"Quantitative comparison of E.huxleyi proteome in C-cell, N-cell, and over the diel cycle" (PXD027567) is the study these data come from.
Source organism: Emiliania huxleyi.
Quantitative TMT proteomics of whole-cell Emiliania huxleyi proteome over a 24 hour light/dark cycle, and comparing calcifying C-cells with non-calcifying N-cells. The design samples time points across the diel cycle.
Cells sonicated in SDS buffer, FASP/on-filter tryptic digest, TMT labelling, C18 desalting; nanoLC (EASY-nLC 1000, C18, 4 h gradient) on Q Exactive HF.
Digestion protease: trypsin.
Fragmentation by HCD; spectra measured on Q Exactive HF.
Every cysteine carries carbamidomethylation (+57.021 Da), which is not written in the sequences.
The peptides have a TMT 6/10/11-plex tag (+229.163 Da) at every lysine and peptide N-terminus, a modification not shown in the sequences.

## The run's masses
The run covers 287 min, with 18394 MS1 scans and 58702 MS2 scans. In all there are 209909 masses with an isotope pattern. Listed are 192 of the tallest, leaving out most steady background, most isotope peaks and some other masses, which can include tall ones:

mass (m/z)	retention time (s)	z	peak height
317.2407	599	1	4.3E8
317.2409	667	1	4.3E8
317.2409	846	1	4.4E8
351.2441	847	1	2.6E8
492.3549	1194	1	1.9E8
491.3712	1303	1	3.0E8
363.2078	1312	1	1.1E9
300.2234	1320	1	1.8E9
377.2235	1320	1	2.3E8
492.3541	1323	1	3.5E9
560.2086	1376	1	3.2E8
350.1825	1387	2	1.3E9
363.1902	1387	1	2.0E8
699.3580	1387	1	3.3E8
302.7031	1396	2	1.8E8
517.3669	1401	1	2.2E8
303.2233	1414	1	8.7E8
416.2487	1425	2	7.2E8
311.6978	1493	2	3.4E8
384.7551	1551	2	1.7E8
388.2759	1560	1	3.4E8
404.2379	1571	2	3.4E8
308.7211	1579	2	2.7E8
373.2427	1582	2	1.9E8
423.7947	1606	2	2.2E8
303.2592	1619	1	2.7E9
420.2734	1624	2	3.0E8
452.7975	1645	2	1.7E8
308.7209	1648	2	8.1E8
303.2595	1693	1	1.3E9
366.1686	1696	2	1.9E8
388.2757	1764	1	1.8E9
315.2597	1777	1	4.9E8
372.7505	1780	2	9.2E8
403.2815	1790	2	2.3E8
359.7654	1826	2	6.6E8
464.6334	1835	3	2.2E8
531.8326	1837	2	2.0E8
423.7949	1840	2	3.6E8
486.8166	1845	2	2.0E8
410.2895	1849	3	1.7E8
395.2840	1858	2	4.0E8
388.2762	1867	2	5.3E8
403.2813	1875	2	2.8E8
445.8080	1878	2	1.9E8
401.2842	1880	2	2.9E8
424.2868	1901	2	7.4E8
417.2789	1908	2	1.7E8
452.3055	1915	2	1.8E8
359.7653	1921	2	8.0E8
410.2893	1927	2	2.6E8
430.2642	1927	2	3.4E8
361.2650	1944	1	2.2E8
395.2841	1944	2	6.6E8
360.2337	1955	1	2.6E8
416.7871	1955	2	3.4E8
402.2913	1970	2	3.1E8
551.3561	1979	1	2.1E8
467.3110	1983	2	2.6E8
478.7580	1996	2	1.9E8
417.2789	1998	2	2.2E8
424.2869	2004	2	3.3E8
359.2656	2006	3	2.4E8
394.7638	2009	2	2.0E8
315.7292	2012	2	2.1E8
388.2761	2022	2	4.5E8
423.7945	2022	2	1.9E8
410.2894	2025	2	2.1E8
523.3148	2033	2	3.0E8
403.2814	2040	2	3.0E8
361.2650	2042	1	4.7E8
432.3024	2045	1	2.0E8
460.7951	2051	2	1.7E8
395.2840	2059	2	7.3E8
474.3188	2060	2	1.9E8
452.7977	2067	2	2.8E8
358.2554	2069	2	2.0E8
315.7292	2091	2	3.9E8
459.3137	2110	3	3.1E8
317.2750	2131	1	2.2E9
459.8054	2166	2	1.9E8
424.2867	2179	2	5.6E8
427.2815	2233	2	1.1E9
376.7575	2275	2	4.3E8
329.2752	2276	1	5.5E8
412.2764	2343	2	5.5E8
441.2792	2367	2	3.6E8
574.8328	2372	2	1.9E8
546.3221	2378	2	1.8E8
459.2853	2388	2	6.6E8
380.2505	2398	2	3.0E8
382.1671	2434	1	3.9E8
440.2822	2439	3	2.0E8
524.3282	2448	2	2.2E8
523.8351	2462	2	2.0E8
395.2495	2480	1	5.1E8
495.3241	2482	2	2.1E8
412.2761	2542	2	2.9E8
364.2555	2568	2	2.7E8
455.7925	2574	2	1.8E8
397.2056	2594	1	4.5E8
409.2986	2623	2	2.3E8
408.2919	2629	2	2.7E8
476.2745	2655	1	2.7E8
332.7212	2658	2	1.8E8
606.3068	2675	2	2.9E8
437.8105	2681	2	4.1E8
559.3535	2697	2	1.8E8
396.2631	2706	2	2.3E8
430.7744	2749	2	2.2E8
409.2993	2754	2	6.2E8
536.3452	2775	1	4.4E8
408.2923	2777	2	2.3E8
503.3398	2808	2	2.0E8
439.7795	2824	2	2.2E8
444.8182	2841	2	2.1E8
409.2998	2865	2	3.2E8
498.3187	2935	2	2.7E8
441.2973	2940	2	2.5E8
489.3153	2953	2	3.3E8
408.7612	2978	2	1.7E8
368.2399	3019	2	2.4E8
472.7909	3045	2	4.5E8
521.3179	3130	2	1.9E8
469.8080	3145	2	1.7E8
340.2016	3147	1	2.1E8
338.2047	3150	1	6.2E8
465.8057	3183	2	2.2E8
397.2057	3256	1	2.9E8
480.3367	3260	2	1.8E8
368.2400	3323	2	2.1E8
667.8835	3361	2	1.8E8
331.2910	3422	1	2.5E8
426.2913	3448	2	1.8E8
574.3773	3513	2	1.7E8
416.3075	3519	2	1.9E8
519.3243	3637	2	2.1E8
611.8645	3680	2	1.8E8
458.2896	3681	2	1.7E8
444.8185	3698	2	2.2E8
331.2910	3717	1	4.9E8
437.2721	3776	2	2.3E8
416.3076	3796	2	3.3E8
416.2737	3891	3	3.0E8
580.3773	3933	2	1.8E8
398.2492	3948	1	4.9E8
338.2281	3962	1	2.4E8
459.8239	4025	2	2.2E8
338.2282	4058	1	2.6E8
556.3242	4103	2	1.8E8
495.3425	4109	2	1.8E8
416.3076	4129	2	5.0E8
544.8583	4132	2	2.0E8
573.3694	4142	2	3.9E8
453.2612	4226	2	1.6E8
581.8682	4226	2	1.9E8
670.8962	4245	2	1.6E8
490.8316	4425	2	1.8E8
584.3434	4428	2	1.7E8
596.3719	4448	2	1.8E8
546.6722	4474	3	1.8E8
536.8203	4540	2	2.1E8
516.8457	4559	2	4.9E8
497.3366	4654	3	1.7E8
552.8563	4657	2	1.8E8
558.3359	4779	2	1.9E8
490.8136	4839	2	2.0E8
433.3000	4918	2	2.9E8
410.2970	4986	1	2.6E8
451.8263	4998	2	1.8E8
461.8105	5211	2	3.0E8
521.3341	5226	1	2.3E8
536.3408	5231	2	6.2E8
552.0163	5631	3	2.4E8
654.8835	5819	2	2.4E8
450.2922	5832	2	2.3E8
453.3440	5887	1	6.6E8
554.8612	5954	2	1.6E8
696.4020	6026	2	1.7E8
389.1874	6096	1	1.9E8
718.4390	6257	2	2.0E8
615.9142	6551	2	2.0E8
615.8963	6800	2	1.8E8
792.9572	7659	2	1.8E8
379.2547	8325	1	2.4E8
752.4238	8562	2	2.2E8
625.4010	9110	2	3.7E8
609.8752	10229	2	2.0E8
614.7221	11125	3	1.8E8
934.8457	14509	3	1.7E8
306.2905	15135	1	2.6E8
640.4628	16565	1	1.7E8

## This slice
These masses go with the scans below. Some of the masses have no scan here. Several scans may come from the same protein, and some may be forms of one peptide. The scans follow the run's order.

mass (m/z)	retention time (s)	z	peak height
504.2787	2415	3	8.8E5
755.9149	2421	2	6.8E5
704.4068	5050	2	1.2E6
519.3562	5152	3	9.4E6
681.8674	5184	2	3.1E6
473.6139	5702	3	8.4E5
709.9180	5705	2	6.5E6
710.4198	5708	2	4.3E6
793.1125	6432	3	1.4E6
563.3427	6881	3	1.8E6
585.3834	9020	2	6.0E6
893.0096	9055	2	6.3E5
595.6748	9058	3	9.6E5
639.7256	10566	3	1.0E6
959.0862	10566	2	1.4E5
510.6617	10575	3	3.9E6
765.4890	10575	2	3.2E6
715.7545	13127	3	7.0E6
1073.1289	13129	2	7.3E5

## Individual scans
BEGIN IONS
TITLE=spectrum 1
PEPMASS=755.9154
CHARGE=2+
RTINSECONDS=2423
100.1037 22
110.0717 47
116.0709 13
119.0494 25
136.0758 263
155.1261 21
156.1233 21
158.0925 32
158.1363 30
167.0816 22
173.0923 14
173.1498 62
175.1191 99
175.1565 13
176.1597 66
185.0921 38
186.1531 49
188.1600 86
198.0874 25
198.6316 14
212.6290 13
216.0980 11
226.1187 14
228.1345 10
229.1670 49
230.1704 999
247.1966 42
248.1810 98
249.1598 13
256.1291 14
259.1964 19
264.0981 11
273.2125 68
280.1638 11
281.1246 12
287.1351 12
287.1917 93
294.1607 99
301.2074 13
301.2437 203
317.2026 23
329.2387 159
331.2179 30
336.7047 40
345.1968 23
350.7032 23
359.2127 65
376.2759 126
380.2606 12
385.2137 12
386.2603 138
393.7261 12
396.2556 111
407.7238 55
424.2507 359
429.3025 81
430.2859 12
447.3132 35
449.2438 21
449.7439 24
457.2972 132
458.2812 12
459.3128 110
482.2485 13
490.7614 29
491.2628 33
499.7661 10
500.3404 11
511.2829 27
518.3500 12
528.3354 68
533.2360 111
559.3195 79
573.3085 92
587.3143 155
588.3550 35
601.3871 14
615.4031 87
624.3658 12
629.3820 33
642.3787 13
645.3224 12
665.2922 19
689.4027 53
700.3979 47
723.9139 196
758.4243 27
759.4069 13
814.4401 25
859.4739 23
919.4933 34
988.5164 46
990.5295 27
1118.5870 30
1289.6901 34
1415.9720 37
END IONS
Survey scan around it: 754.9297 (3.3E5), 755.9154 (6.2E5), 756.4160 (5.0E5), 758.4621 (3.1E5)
Best match: VGAATETEM[Oxidation]K
Reliability: 0.99
Source protein: Chaperonin GroEL, chloroplastic (groEL, Q4G3D5)
Assigned peaks: y1 (376.28), b1 (329.24), b2 (386.26), b3 (457.30), b4 (528.34), b5 (629.38), b6 (758.42), b7 (859.47), b8 (988.52), y2-CH4SO (459.31), y3-CH4SO (588.36), y4-CH4SO (689.40), y6-CH4SO (919.49), y7-CH4SO (990.53), y9-CH4SO (1118.59), a1 (301.24), a3 (429.30), a4 (500.34), a5 (601.39), precursor-CH4SO^2+ (723.91), cleaved tag (230.17)

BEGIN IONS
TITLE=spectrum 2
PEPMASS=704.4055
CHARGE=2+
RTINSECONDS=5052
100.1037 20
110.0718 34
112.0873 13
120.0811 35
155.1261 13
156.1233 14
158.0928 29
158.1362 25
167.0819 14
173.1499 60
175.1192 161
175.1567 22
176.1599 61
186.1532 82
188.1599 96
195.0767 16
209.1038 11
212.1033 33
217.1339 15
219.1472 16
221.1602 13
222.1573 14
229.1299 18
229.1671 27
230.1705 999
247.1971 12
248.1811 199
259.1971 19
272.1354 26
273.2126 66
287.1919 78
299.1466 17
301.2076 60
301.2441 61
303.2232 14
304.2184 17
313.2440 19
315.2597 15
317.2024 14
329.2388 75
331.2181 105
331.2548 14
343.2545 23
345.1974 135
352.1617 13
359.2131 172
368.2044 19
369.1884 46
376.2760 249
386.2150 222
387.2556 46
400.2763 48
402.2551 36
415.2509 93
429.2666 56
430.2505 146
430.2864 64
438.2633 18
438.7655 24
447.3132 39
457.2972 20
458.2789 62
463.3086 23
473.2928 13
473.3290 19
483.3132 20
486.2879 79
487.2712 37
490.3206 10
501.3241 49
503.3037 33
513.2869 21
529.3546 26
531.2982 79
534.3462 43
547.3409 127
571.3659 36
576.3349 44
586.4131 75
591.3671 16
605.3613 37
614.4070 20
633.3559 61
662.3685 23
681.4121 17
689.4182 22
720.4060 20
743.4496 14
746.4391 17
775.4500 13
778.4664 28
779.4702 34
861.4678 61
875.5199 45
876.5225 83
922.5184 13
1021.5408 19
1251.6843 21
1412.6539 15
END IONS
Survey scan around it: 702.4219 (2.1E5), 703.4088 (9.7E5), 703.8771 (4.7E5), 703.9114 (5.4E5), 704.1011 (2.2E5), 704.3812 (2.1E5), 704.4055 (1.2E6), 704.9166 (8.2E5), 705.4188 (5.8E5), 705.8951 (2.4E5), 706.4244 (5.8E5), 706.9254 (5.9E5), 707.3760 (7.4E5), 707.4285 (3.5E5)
Best match: GQAFLDGNK
Reliability: 0.99
Source protein: peptidylprolyl isomerase (EMIHUDRAFT_238846, R1CNK5)
Assigned peaks: y1 (376.28), y2 (490.32), y3 (547.34), y4 (662.37), y5 (775.45), y6 (922.52), b1 (287.19), b2 (415.25), b3 (486.29), b4 (633.36), b5 (746.44), b6 (861.47), y2-NH3 (473.29), a1 (259.20), a2 (387.26), a4 (605.36), F immonium (120.08), cleaved tag (230.17)
Looks chimeric with: VATIEYDPNR (2+), giving y1 (175.12), y3 (386.22), b2 (400.28), b3 (501.32), b4 (614.41), b5 (743.45), b7 (1021.54)

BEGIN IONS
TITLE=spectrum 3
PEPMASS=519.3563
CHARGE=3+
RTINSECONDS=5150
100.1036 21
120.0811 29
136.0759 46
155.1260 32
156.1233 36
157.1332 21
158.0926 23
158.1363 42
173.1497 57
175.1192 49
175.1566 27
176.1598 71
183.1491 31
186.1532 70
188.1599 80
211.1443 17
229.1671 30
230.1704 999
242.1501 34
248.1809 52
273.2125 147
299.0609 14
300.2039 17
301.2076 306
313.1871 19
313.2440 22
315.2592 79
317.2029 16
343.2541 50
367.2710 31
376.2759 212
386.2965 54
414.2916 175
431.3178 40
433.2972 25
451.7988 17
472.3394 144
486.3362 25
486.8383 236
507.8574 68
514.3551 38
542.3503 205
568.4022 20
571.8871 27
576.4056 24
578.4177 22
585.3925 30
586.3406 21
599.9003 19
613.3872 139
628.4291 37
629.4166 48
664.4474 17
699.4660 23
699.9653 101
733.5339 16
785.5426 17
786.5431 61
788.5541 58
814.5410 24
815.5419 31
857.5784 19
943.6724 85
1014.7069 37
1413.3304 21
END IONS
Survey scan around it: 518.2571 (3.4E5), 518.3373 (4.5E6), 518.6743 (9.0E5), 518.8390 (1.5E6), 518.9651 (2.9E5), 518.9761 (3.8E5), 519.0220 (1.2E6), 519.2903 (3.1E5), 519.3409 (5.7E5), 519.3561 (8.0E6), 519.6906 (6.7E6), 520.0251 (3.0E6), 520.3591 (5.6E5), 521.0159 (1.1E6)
Best match: ALQAPLKK
Reliability: 0.99
Source protein: Chaperonin GroEL, chloroplastic (groEL, Q4G3D5)
Assigned peaks: y1 (376.28), y2 (733.53), y2^2+ (367.27), y4 (943.67), y4^2+ (472.34), y5 (1014.71), y5^2+ (507.86), y6^2+ (571.89), y7^2+ (628.43), b1 (301.21), b2 (414.29), b3 (542.35), b4 (613.39), a1 (273.21), a2 (386.30), a3 (514.36), a4 (585.39), int. LQA (313.19), int. PLK (568.40), cleaved tag (230.17)

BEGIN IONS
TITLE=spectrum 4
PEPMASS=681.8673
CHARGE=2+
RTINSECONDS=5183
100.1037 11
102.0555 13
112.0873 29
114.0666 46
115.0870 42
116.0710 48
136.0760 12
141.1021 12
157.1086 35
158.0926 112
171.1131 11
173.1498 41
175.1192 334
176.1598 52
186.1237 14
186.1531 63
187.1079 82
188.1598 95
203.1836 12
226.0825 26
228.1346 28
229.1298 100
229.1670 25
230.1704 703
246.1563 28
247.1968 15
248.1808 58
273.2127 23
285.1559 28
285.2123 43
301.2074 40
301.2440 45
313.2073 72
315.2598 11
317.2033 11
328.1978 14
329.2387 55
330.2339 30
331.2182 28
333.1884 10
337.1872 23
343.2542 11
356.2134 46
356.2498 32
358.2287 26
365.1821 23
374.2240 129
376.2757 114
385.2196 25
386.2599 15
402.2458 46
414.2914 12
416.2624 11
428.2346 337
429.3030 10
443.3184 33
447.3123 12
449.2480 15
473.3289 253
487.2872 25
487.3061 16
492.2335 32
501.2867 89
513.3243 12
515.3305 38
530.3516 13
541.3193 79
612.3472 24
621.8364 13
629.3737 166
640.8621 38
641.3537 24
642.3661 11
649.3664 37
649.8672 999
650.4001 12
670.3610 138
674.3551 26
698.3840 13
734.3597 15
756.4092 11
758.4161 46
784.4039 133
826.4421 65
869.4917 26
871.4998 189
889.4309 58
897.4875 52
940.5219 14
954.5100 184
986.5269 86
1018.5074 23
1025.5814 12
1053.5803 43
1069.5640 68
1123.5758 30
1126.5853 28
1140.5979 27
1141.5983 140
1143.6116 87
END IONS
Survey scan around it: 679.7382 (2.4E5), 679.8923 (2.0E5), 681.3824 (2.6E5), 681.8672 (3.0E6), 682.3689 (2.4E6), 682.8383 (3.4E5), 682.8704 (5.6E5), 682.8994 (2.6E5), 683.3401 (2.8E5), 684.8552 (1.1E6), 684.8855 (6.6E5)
Best match: M[Oxidation]DIENLGVAR
Reliability: 0.99
Source protein: Chaperonin GroEL, chloroplastic (groEL, Q4G3D5)
Assigned peaks: y1 (175.12), y2 (246.16), y4 (402.25), y5 (515.33), y6 (629.37), y7 (758.42), y8 (871.50), y9 (986.53), b2 (492.23), b4 (734.36), b7 (1018.51), y1-H2O (157.11), y1-NH3 (158.09), y2-NH3 (229.13), y3-NH3 (328.20), y4-NH3 (385.22), y6-NH3 (612.35), b2-CH4SO (428.23), b3-CH4SO (541.32), b4-CH4SO (670.36), b5-CH4SO (784.40), b6-CH4SO (897.49), b7-CH4SO (954.51), b8-CH4SO (1053.58), precursor-CH4SO^2+ (649.87), E immonium (102.06), R-NH3 immonium (112.09), cleaved tag (230.17)

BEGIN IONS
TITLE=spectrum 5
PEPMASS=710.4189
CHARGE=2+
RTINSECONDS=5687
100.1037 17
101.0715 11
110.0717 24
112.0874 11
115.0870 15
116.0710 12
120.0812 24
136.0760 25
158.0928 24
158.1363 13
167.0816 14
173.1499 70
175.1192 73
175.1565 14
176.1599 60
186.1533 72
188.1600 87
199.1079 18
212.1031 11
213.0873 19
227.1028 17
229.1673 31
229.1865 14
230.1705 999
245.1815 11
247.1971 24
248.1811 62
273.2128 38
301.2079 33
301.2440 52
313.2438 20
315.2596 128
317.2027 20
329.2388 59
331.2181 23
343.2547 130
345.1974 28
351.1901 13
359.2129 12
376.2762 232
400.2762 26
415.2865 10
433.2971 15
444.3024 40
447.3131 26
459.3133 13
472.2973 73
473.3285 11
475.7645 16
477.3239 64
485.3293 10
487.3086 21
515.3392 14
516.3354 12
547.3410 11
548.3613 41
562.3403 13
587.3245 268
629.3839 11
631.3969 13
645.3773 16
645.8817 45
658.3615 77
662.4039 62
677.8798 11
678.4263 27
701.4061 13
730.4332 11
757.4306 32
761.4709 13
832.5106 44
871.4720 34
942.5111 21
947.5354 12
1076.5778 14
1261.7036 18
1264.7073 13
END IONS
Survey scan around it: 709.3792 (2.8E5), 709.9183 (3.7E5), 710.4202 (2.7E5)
Best match: LEDAVNATK as its M+1 isotope
Reliability: 0.99
Source protein: Chaperonin GroEL, chloroplastic (groEL, Q4G3D5)
Assigned peaks: y1 (376.28), y2 (477.32), y3 (548.36), y4 (662.40), y5 (761.47), y6 (832.51), y7 (947.54), y8 (1076.58), b1 (343.25), b2 (472.30), b3 (587.32), b4 (658.36), b5 (757.43), b6 (871.47), b7 (942.51), y2-H2O (459.31), y4-NH3 (645.38), a1 (315.26), a2 (444.30), precursor-NH3^2+ (701.41), cleaved tag (230.17)

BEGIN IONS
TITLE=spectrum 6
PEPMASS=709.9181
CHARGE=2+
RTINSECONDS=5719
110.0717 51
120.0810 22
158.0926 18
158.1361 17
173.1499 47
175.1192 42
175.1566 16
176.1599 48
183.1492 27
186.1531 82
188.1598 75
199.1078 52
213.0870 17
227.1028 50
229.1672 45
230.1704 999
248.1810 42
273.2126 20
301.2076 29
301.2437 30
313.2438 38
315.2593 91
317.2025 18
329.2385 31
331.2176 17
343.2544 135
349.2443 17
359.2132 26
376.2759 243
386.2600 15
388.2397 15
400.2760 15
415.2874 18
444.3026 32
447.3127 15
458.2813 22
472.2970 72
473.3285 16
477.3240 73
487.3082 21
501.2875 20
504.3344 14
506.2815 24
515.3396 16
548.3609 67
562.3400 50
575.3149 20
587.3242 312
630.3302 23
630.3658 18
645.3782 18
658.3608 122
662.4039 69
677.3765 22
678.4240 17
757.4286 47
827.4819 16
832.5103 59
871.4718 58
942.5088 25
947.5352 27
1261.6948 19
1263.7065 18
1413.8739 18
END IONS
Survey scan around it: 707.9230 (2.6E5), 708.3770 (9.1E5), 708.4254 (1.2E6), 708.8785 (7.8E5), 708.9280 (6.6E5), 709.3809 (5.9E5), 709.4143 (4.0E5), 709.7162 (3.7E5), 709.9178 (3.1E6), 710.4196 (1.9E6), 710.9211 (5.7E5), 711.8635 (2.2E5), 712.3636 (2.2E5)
Best match: LEDAVNATK
Reliability: 0.99
Source protein: Chaperonin GroEL, chloroplastic (groEL, Q4G3D5)
Assigned peaks: y1 (376.28), y2 (477.32), y3 (548.36), y4 (662.40), y6 (832.51), y7 (947.54), b1 (343.25), b2 (472.30), b3 (587.32), b4 (658.36), b5 (757.43), b6 (871.47), b7 (942.51), y4-NH3 (645.38), a1 (315.26), a2 (444.30), a4 (630.37), cleaved tag (230.17)

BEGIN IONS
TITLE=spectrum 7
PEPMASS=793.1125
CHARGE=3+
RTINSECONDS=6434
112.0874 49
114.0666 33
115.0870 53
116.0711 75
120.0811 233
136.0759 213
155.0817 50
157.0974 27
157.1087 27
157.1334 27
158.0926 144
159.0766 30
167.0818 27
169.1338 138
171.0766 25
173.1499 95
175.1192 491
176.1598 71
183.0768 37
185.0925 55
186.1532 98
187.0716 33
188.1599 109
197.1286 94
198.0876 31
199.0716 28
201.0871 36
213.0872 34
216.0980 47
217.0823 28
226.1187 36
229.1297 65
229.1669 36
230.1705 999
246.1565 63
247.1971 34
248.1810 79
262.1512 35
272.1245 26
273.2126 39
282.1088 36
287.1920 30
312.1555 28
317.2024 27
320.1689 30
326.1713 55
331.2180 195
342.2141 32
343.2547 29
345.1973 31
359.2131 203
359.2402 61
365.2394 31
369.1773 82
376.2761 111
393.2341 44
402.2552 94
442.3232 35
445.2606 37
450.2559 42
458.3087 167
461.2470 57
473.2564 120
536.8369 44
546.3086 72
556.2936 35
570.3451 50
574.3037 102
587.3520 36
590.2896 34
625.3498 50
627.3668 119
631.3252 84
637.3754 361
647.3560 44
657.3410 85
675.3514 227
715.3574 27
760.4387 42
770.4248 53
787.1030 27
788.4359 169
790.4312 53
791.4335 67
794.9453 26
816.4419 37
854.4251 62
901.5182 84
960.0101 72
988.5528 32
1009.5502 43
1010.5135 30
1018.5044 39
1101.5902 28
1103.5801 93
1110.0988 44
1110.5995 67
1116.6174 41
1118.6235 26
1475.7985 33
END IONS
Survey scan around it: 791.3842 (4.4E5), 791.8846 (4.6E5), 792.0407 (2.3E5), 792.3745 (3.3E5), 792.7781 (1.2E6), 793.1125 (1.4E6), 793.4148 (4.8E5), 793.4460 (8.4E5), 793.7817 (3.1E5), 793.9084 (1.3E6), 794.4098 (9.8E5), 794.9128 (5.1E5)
Best match: ENTTIISDSNKQEVLAR as its M+1 isotope
Reliability: 0.99
Source protein: Chaperonin GroEL, chloroplastic (groEL, Q4G3D5)
Assigned peaks: y1 (175.12), y2 (246.16), y3 (359.24), y4 (458.31), y5 (587.35), y7^2+ (536.84), y9^2+ (637.38), y11 (1475.80), y12^2+ (794.95), b1 (359.21), b2 (473.26), b3 (574.30), b4 (675.35), b5 (788.44), b6 (901.52), b7 (988.55), b8 (1103.58), b13^2+ (960.01), b14^2+ (1009.55), y1-H2O (157.11), y1-NH3 (158.09), y2-NH3 (229.13), y3-NH3 (342.21), b3-H2O (556.29), b4-H2O (657.34), b5-H2O (770.42), a1 (331.22), a2 (445.26), a3 (546.31), a4 (647.36), a5 (760.44), precursor-NH3^3+ (787.10), int. NT-H2O (198.09), int. NT (216.10), R-NH3 immonium (112.09), cleaved tag (230.17)

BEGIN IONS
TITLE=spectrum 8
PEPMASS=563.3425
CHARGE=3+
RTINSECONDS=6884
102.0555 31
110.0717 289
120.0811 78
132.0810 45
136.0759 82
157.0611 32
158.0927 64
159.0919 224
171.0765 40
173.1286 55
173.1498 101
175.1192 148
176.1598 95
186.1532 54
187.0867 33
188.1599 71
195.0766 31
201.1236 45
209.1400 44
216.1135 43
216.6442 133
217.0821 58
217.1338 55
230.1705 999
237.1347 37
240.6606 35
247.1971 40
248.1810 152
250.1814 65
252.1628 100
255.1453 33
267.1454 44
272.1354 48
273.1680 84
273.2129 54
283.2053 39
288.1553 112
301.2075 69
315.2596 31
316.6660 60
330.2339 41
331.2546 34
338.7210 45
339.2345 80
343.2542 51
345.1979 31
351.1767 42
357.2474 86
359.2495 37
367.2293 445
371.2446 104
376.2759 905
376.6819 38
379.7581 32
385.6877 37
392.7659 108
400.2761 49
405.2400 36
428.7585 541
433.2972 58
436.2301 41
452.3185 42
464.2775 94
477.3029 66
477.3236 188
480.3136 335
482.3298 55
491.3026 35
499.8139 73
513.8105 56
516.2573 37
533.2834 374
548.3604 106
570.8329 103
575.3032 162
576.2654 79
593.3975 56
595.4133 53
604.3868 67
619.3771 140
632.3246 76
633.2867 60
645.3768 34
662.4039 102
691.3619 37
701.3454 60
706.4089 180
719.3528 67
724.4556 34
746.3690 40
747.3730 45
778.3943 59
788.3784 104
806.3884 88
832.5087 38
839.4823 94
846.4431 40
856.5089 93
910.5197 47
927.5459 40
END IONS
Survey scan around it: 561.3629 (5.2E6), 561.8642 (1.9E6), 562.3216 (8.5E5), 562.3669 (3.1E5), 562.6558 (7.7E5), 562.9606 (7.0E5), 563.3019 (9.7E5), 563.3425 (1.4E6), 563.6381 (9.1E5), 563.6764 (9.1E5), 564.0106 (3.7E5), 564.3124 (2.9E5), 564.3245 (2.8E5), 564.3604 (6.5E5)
Compared with scan 6, this peptide measures about 269.18 Da heavier. Recurring here: that scan's b1, y1, y2, y3, y4 and y6. Moved by the same mass: scan 6's b3 to 856.51 (b5 here), b4 to 927.55 (b6 here).
Best match: LRLEDAVNATK
Reliability: 0.99
Source protein: Chaperonin GroEL, chloroplastic (groEL, Q4G3D5)
Assigned peaks: y1 (376.28), y2 (477.32), y3 (548.36), y4 (662.40), y6 (832.51), b1 (343.25), b2^2+ (250.18), b4^2+ (371.24), b5 (856.51), b5^2+ (428.76), b6 (927.55), b6^2+ (464.28), b7^2+ (513.81), b8^2+ (570.83), y1-NH3 (359.25), y4-NH3 (645.38), b2-NH3 (482.33), b3-NH3 (595.41), b4-NH3 (724.46), b5-NH3 (839.48), b6-NH3 (910.52), a1 (315.26), E immonium (102.06), cleaved tag (230.17)

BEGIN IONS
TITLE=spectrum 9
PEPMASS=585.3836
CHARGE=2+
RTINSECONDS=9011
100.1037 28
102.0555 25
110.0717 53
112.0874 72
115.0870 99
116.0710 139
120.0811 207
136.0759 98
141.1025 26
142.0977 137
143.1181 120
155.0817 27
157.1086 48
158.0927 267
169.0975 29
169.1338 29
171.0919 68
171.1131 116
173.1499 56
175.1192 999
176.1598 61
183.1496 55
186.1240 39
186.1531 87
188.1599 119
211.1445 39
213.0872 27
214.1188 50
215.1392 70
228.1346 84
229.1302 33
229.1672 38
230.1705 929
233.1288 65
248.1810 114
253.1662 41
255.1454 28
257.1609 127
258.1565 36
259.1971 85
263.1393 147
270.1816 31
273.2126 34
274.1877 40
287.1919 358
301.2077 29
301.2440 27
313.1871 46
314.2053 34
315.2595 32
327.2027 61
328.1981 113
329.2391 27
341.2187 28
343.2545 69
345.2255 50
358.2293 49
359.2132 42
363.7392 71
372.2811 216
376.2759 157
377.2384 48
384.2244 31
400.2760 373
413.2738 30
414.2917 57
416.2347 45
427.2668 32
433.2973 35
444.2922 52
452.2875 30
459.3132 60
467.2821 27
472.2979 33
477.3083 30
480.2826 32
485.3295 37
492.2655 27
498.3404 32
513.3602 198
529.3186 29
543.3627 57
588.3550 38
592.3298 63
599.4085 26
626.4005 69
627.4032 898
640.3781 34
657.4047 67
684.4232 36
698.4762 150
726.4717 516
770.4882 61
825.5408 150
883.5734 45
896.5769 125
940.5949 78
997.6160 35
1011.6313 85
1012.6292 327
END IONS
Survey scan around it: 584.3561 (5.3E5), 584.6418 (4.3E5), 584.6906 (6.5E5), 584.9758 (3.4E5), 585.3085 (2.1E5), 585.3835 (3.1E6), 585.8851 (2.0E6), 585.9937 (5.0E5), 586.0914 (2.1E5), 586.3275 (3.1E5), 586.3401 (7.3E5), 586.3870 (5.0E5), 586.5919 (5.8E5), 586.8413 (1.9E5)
Best match: GILNVVAVR
Reliability: 0.99
Source protein: Chaperonin GroEL, chloroplastic (groEL, Q4G3D5)
Assigned peaks: y1 (175.12), y2 (274.19), y3 (345.23), y4 (444.29), y5 (543.36), y6 (657.40), y7 (770.49), y8 (883.57), b1 (287.19), b2 (400.28), b3 (513.36), b4 (627.40), b5 (726.47), b6 (825.54), b7 (896.58), y1-H2O (157.11), y1-NH3 (158.09), y2-NH3 (257.16), y3-NH3 (328.20), y4-NH3 (427.27), y6-NH3 (640.38), y7-NH3^2+ (377.24), a1 (259.20), a2 (372.28), a4 (599.41), a5 (698.48), int. VA-CO (143.12), int. VA (171.11), int. NV-CO (186.12), int. NV (214.12), int. LN (228.13), int. VVA (270.18), int. NVV (313.19), int. LNV (327.20), int. ILN (341.22), int. NVVA (384.22), R-NH3 immonium (112.09), cleaved tag (230.17)

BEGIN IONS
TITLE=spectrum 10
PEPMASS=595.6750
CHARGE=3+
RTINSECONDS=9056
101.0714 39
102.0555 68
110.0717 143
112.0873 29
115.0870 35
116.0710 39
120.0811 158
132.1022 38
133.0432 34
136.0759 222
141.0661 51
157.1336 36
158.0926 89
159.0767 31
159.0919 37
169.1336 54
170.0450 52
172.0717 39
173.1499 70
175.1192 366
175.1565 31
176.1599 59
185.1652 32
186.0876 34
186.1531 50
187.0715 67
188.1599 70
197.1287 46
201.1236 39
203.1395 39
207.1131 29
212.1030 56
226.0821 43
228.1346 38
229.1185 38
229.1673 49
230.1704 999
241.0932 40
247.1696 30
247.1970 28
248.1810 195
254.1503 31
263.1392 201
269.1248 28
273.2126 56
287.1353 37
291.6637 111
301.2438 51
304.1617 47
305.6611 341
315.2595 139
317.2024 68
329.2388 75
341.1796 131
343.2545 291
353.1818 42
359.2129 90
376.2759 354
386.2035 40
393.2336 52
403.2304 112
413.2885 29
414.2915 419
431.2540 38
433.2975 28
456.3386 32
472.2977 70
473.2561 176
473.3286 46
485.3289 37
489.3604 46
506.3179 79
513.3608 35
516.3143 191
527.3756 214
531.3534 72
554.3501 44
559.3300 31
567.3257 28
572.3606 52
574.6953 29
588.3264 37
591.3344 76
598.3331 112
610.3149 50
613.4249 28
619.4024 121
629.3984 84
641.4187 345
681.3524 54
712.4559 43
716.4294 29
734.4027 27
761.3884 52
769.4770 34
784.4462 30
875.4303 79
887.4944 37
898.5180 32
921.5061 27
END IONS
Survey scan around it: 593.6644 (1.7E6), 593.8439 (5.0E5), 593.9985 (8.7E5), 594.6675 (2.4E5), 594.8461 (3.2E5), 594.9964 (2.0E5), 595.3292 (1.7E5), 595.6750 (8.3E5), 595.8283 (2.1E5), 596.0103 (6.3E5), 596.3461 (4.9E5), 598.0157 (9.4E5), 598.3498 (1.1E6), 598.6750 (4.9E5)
Best match: IALNAGENGSIIVER
Reliability: 0.99
Source protein: Chaperonin GroEL, chloroplastic (groEL, Q4G3D5)
Assigned peaks: y1 (175.12), y2 (304.16), y3 (403.23), y4 (516.31), y5 (629.40), y6 (716.43), y8 (887.49), b1 (343.25), b2 (414.29), b3 (527.38), b4 (641.42), b5 (712.46), b6 (769.48), b7 (898.52), y1-NH3 (158.09), y2-NH3 (287.14), y3-NH3 (386.20), a1 (315.26), a4 (613.42), E immonium (102.06), R-NH3 immonium (112.09), cleaved tag (230.17)

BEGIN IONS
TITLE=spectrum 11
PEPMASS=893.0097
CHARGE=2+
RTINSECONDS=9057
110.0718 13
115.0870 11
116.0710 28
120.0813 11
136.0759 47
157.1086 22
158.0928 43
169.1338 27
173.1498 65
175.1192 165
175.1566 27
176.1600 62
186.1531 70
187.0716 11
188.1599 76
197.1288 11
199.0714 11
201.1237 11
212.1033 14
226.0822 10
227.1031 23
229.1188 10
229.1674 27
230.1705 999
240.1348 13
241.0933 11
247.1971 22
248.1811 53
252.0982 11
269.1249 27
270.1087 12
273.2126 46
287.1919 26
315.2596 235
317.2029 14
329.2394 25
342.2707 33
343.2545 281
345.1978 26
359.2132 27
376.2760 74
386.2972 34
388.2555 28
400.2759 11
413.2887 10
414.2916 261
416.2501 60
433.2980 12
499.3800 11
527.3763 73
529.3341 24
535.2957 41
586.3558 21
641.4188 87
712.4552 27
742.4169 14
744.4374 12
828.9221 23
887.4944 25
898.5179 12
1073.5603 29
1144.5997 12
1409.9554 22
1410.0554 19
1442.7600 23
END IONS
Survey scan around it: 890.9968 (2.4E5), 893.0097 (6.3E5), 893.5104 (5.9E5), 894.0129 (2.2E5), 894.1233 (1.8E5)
Same neutral mass as scan 10, in a different charge state and at about the same time. Recurring here: that scan's b1, b2, b3, b4, b5, b7, y1 and y8.
Best match: IALNAGENGSIIVER
Reliability: 0.99
Source protein: Chaperonin GroEL, chloroplastic (groEL, Q4G3D5)
Assigned peaks: y1 (175.12), y8 (887.49), y10 (1073.56), y11 (1144.60), y14 (1442.76), b1 (343.25), b2 (414.29), b3 (527.38), b4 (641.42), b5 (712.46), b7 (898.52), y1-H2O (157.11), y1-NH3 (158.09), a1 (315.26), a2 (386.30), a3 (499.38), cleaved tag (230.17)

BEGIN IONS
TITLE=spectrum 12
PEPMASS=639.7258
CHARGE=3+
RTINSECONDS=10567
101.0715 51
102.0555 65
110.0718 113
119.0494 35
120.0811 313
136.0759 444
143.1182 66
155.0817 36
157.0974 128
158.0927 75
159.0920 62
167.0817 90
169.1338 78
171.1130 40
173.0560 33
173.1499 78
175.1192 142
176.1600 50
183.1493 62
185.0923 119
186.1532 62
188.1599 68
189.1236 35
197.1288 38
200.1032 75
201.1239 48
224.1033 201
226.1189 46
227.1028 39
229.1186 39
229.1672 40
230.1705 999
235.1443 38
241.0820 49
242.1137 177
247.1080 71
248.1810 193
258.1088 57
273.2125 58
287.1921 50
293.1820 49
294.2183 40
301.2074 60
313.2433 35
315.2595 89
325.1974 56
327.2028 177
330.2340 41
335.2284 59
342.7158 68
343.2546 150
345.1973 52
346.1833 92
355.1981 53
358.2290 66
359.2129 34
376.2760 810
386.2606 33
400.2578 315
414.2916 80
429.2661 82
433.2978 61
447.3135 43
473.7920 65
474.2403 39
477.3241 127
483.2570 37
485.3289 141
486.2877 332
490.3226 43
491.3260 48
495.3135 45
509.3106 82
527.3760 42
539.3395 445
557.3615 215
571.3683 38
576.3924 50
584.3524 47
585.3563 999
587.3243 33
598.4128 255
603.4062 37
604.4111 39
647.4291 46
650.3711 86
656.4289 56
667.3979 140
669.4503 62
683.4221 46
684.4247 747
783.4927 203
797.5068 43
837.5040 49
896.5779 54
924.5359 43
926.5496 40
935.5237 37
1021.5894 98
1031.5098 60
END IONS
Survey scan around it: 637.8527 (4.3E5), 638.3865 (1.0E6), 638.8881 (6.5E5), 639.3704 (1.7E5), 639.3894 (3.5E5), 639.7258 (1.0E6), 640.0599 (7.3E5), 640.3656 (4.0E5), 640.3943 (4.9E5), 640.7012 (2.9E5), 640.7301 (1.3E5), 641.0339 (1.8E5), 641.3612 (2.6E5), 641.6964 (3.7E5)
Best match: GAAGVVVLPSGLQYK
Reliability: 0.99
Source protein: peptidylprolyl isomerase (EMIHUDRAFT_238846, R1CNK5)
Assigned peaks: y1 (376.28), y2 (539.34), y3 (667.40), y5 (837.50), y6 (924.54), y7 (1021.59), b1 (287.19), b2 (358.23), b3 (429.27), b4 (486.29), b5 (585.36), b6 (684.42), b7 (783.49), b8 (896.58), y3-NH3 (650.37), a2 (330.23), a5 (557.36), a6 (656.43), int. AAG (200.10), int. PSG-H2O (224.10), int. PSG (242.11), int. AGVV (327.20), int. LPSG (355.20), int. PSGLQ (483.26), Q immonium (101.07), Y immonium (136.08), cleaved tag (230.17)

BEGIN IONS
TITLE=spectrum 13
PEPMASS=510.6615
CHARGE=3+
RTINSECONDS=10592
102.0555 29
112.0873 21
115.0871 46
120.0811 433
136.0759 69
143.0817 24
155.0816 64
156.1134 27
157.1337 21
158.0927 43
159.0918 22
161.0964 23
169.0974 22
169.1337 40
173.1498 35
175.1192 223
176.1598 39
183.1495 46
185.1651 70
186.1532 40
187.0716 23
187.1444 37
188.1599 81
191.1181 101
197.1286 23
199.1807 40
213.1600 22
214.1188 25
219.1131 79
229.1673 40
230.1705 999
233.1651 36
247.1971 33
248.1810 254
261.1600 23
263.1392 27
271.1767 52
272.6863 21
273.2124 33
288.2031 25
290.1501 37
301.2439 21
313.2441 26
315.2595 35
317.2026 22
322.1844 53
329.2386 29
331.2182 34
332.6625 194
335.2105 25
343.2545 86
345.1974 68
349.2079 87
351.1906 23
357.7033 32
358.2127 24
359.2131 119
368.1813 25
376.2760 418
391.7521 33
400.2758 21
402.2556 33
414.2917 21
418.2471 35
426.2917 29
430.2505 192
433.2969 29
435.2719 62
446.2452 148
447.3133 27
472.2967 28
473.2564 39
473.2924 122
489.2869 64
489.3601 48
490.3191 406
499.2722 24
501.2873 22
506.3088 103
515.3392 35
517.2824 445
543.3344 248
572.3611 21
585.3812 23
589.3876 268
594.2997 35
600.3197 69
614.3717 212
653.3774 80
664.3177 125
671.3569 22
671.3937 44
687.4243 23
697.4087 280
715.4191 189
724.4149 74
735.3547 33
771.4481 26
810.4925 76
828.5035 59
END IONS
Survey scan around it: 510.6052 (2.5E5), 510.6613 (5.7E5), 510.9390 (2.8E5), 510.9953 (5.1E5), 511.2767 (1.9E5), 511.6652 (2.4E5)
Best match: EALATLIVNK
Reliability: 0.99
Source protein: Chaperonin GroEL, chloroplastic (groEL, Q4G3D5)
Assigned peaks: y1 (376.28), y2 (490.32), y3 (589.39), b1 (359.21), b2 (430.25), b3 (543.33), b4 (614.37), b5 (715.42), b6 (828.50), y2-NH3 (473.29), y3-NH3 (572.36), b5-H2O (697.41), b6-H2O (810.49), a1 (331.22), a2 (402.26), a3 (515.34), a5 (687.42), E immonium (102.06), cleaved tag (230.17)

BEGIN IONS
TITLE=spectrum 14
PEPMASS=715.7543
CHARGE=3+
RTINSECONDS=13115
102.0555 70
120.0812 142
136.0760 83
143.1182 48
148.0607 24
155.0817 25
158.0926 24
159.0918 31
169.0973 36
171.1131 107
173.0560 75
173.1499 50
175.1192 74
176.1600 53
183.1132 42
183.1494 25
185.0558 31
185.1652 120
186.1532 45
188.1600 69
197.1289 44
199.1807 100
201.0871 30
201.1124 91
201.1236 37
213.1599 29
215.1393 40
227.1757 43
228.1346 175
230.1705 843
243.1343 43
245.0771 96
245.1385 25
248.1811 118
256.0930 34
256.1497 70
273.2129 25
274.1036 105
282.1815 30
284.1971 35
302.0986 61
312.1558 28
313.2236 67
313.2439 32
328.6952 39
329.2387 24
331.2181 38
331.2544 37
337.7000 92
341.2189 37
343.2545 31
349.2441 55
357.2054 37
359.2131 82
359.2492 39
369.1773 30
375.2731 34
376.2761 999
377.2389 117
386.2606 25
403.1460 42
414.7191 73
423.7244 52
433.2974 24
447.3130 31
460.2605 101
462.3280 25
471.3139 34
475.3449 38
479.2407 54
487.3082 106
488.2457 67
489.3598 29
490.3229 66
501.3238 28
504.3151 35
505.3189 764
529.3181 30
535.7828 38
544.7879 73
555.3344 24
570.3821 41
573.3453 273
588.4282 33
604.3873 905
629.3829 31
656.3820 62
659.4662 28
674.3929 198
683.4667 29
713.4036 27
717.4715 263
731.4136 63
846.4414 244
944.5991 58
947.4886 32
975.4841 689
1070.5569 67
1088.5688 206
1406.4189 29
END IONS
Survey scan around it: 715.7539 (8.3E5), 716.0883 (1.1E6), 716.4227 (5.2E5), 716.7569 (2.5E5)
Best match: ETLTGDELLGGLIVEK
Reliability: 0.99
Source protein: Chaperonin GroEL, chloroplastic (groEL, Q4G3D5)
Assigned peaks: y1 (376.28), y2 (505.32), y3 (604.39), y4 (717.47), y7 (944.60), b1 (359.21), b2 (460.26), b3 (573.35), b4 (674.39), b5 (731.41), b6 (846.44), b7 (975.48), b8 (1088.57), y1-NH3 (359.25), y2-H2O (487.31), b3-H2O (555.33), b4-H2O (656.38), b5-H2O (713.40), b8-H2O (1070.56), a1 (331.22), a7 (947.49), int. LG-CO (143.12), int. LG (171.11), int. GD (173.06), int. IV-CO (185.17), int. TL-H2O (197.13), int. LL-CO (199.18), int. IV (213.16), int. TL (215.14), int. LL (227.18), int. LGG (228.13), int. EL (243.13), int. DE (245.08), int. TGD-H2O (256.09), int. TGD (274.10), int. LLG (284.20), int. GDE (302.10), int. LLGG (341.22), int. TGDE (403.15), E immonium (102.06), cleaved tag (230.17)

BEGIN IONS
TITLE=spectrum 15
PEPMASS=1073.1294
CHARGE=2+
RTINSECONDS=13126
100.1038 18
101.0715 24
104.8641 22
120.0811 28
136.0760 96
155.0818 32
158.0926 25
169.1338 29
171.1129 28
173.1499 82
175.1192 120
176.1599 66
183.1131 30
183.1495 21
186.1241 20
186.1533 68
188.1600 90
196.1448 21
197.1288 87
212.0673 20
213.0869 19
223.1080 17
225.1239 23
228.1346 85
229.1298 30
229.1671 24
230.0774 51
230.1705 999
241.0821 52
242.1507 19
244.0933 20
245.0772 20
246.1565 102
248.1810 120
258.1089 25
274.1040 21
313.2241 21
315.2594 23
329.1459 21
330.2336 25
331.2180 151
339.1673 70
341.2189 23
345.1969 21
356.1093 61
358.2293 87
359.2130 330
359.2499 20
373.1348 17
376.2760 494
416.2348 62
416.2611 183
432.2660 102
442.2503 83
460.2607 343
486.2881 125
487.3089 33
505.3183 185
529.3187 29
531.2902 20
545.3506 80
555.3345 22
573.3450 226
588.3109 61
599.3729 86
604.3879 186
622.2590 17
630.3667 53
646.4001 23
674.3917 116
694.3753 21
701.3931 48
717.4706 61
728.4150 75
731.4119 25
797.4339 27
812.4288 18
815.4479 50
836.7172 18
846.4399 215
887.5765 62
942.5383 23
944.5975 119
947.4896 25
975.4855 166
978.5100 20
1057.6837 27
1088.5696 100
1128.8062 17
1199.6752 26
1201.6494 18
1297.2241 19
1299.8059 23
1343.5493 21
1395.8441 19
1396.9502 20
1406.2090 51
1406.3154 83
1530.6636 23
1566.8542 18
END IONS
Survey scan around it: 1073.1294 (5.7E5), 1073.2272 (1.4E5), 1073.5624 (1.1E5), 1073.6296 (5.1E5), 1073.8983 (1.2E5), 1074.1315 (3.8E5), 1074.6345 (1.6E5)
Same neutral mass as scan 14, at another charge and at about the same time. Shared peaks include that scan's b6, b7, b8, y1, y2, y3, y4 and y7.
Best match: ETLTGDELLGGLIVEK
Reliability: 0.99
Source protein: Chaperonin GroEL, chloroplastic (groEL, Q4G3D5)
Assigned peaks: y1 (376.28), y2 (505.32), y3 (604.39), y4 (717.47), y6 (887.58), y7 (944.60), y8 (1057.68), y10 (1299.81), b1 (359.21), b2 (460.26), b3 (573.35), b4 (674.39), b5 (731.41), b6 (846.44), b7 (975.49), b8 (1088.57), b9 (1201.65), y1-NH3 (359.25), y2-H2O (487.31), b2-H2O (442.25), b3-H2O (555.33), a1 (331.22), a2 (432.27), a3 (545.35), a4 (646.40), a7 (947.49), int. LG (171.11), int. LGG (228.13), int. DE (245.08), int. TGD (274.10), int. LLGG (341.22), cleaved tag (230.17)

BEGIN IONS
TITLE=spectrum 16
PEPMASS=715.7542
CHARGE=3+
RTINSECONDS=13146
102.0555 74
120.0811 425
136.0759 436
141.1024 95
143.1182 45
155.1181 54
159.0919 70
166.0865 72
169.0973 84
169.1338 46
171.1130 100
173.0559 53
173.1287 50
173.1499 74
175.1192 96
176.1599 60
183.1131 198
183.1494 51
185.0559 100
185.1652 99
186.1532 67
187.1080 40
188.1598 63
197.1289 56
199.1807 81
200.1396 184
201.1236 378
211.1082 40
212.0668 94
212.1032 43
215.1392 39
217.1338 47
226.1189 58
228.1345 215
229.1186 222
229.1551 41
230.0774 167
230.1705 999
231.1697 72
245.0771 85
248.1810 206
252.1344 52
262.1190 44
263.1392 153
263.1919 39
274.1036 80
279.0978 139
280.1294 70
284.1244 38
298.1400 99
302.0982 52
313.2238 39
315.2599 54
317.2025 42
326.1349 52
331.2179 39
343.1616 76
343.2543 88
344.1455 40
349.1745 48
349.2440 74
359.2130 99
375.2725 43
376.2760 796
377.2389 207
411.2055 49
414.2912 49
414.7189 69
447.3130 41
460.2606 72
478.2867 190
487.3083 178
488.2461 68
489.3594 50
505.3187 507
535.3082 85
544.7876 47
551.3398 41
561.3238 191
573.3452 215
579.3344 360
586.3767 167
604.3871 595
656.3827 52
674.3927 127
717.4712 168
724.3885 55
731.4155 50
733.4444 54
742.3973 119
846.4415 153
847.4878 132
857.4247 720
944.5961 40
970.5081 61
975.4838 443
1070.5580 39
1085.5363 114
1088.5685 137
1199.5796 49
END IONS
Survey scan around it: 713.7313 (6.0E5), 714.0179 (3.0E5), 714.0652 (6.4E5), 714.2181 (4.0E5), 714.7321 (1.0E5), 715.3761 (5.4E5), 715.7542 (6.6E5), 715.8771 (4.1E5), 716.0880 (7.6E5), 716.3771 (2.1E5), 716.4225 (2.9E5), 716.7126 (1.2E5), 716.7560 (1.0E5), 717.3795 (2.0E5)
The same precursor as scan 14. Recurring here: that scan's b6, b7, b8, y1, y2, y3, y4 and y7.
Best match: ETLTGDELLGGLIVEK
Reliability: 0.99
Source protein: Chaperonin GroEL, chloroplastic (groEL, Q4G3D5)
Assigned peaks: y1 (376.28), y2 (505.32), y3 (604.39), y4 (717.47), y7 (944.60), b1 (359.21), b2 (460.26), b3 (573.35), b4 (674.39), b5 (731.42), b6 (846.44), b7 (975.48), b8 (1088.57), y2-H2O (487.31), y3-H2O (586.38), b4-H2O (656.38), b8-H2O (1070.56), a1 (331.22), int. LGG (228.13), int. TGD (274.10), int. GDE (302.10), E immonium (102.06), cleaved tag (230.17)

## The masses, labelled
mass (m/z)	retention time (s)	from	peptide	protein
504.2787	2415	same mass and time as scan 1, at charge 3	VGAATETEM[Oxidation]K	groEL
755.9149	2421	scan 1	VGAATETEM[Oxidation]K	groEL
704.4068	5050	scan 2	GQAFLDGNK	peptidylprolyl isomerase (R1CNK5)
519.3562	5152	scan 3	ALQAPLKK	groEL
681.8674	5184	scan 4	M[Oxidation]DIENLGVAR	groEL
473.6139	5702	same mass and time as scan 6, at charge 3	LEDAVNATK	groEL
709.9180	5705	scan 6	LEDAVNATK	groEL
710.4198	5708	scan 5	LEDAVNATK as its M+1 isotope	groEL
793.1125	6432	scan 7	ENTTIISDSNKQEVLAR as its M+1 isotope	groEL
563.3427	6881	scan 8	LRLEDAVNATK	groEL
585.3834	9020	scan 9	GILNVVAVR	groEL
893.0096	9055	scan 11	IALNAGENGSIIVER	groEL
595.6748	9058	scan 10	IALNAGENGSIIVER	groEL
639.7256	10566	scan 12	GAAGVVVLPSGLQYK	peptidylprolyl isomerase (R1CNK5)
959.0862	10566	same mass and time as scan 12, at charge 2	GAAGVVVLPSGLQYK	peptidylprolyl isomerase (R1CNK5)
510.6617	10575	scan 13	EALATLIVNK	groEL
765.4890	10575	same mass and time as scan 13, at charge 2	EALATLIVNK	groEL
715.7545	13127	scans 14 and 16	ETLTGDELLGGLIVEK	groEL
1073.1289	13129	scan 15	ETLTGDELLGGLIVEK	groEL

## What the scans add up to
- Scans 1, 3, 4, 5, 6, 7, 8, 9, 10, 11, 13, 14, 15 and 16: 10 peptides of Chaperonin GroEL, chloroplastic (groEL, Q4G3D5). These scans cover residues 258-267, 270-278, 313-322, 329-345, 381-390, 394-404 and 432-470 of its 531 residues.
- Scans 2 and 12: 2 peptides of peptidylprolyl isomerase (EMIHUDRAFT_238846, R1CNK5). These scans cover residues 23-46 of its 246 residues.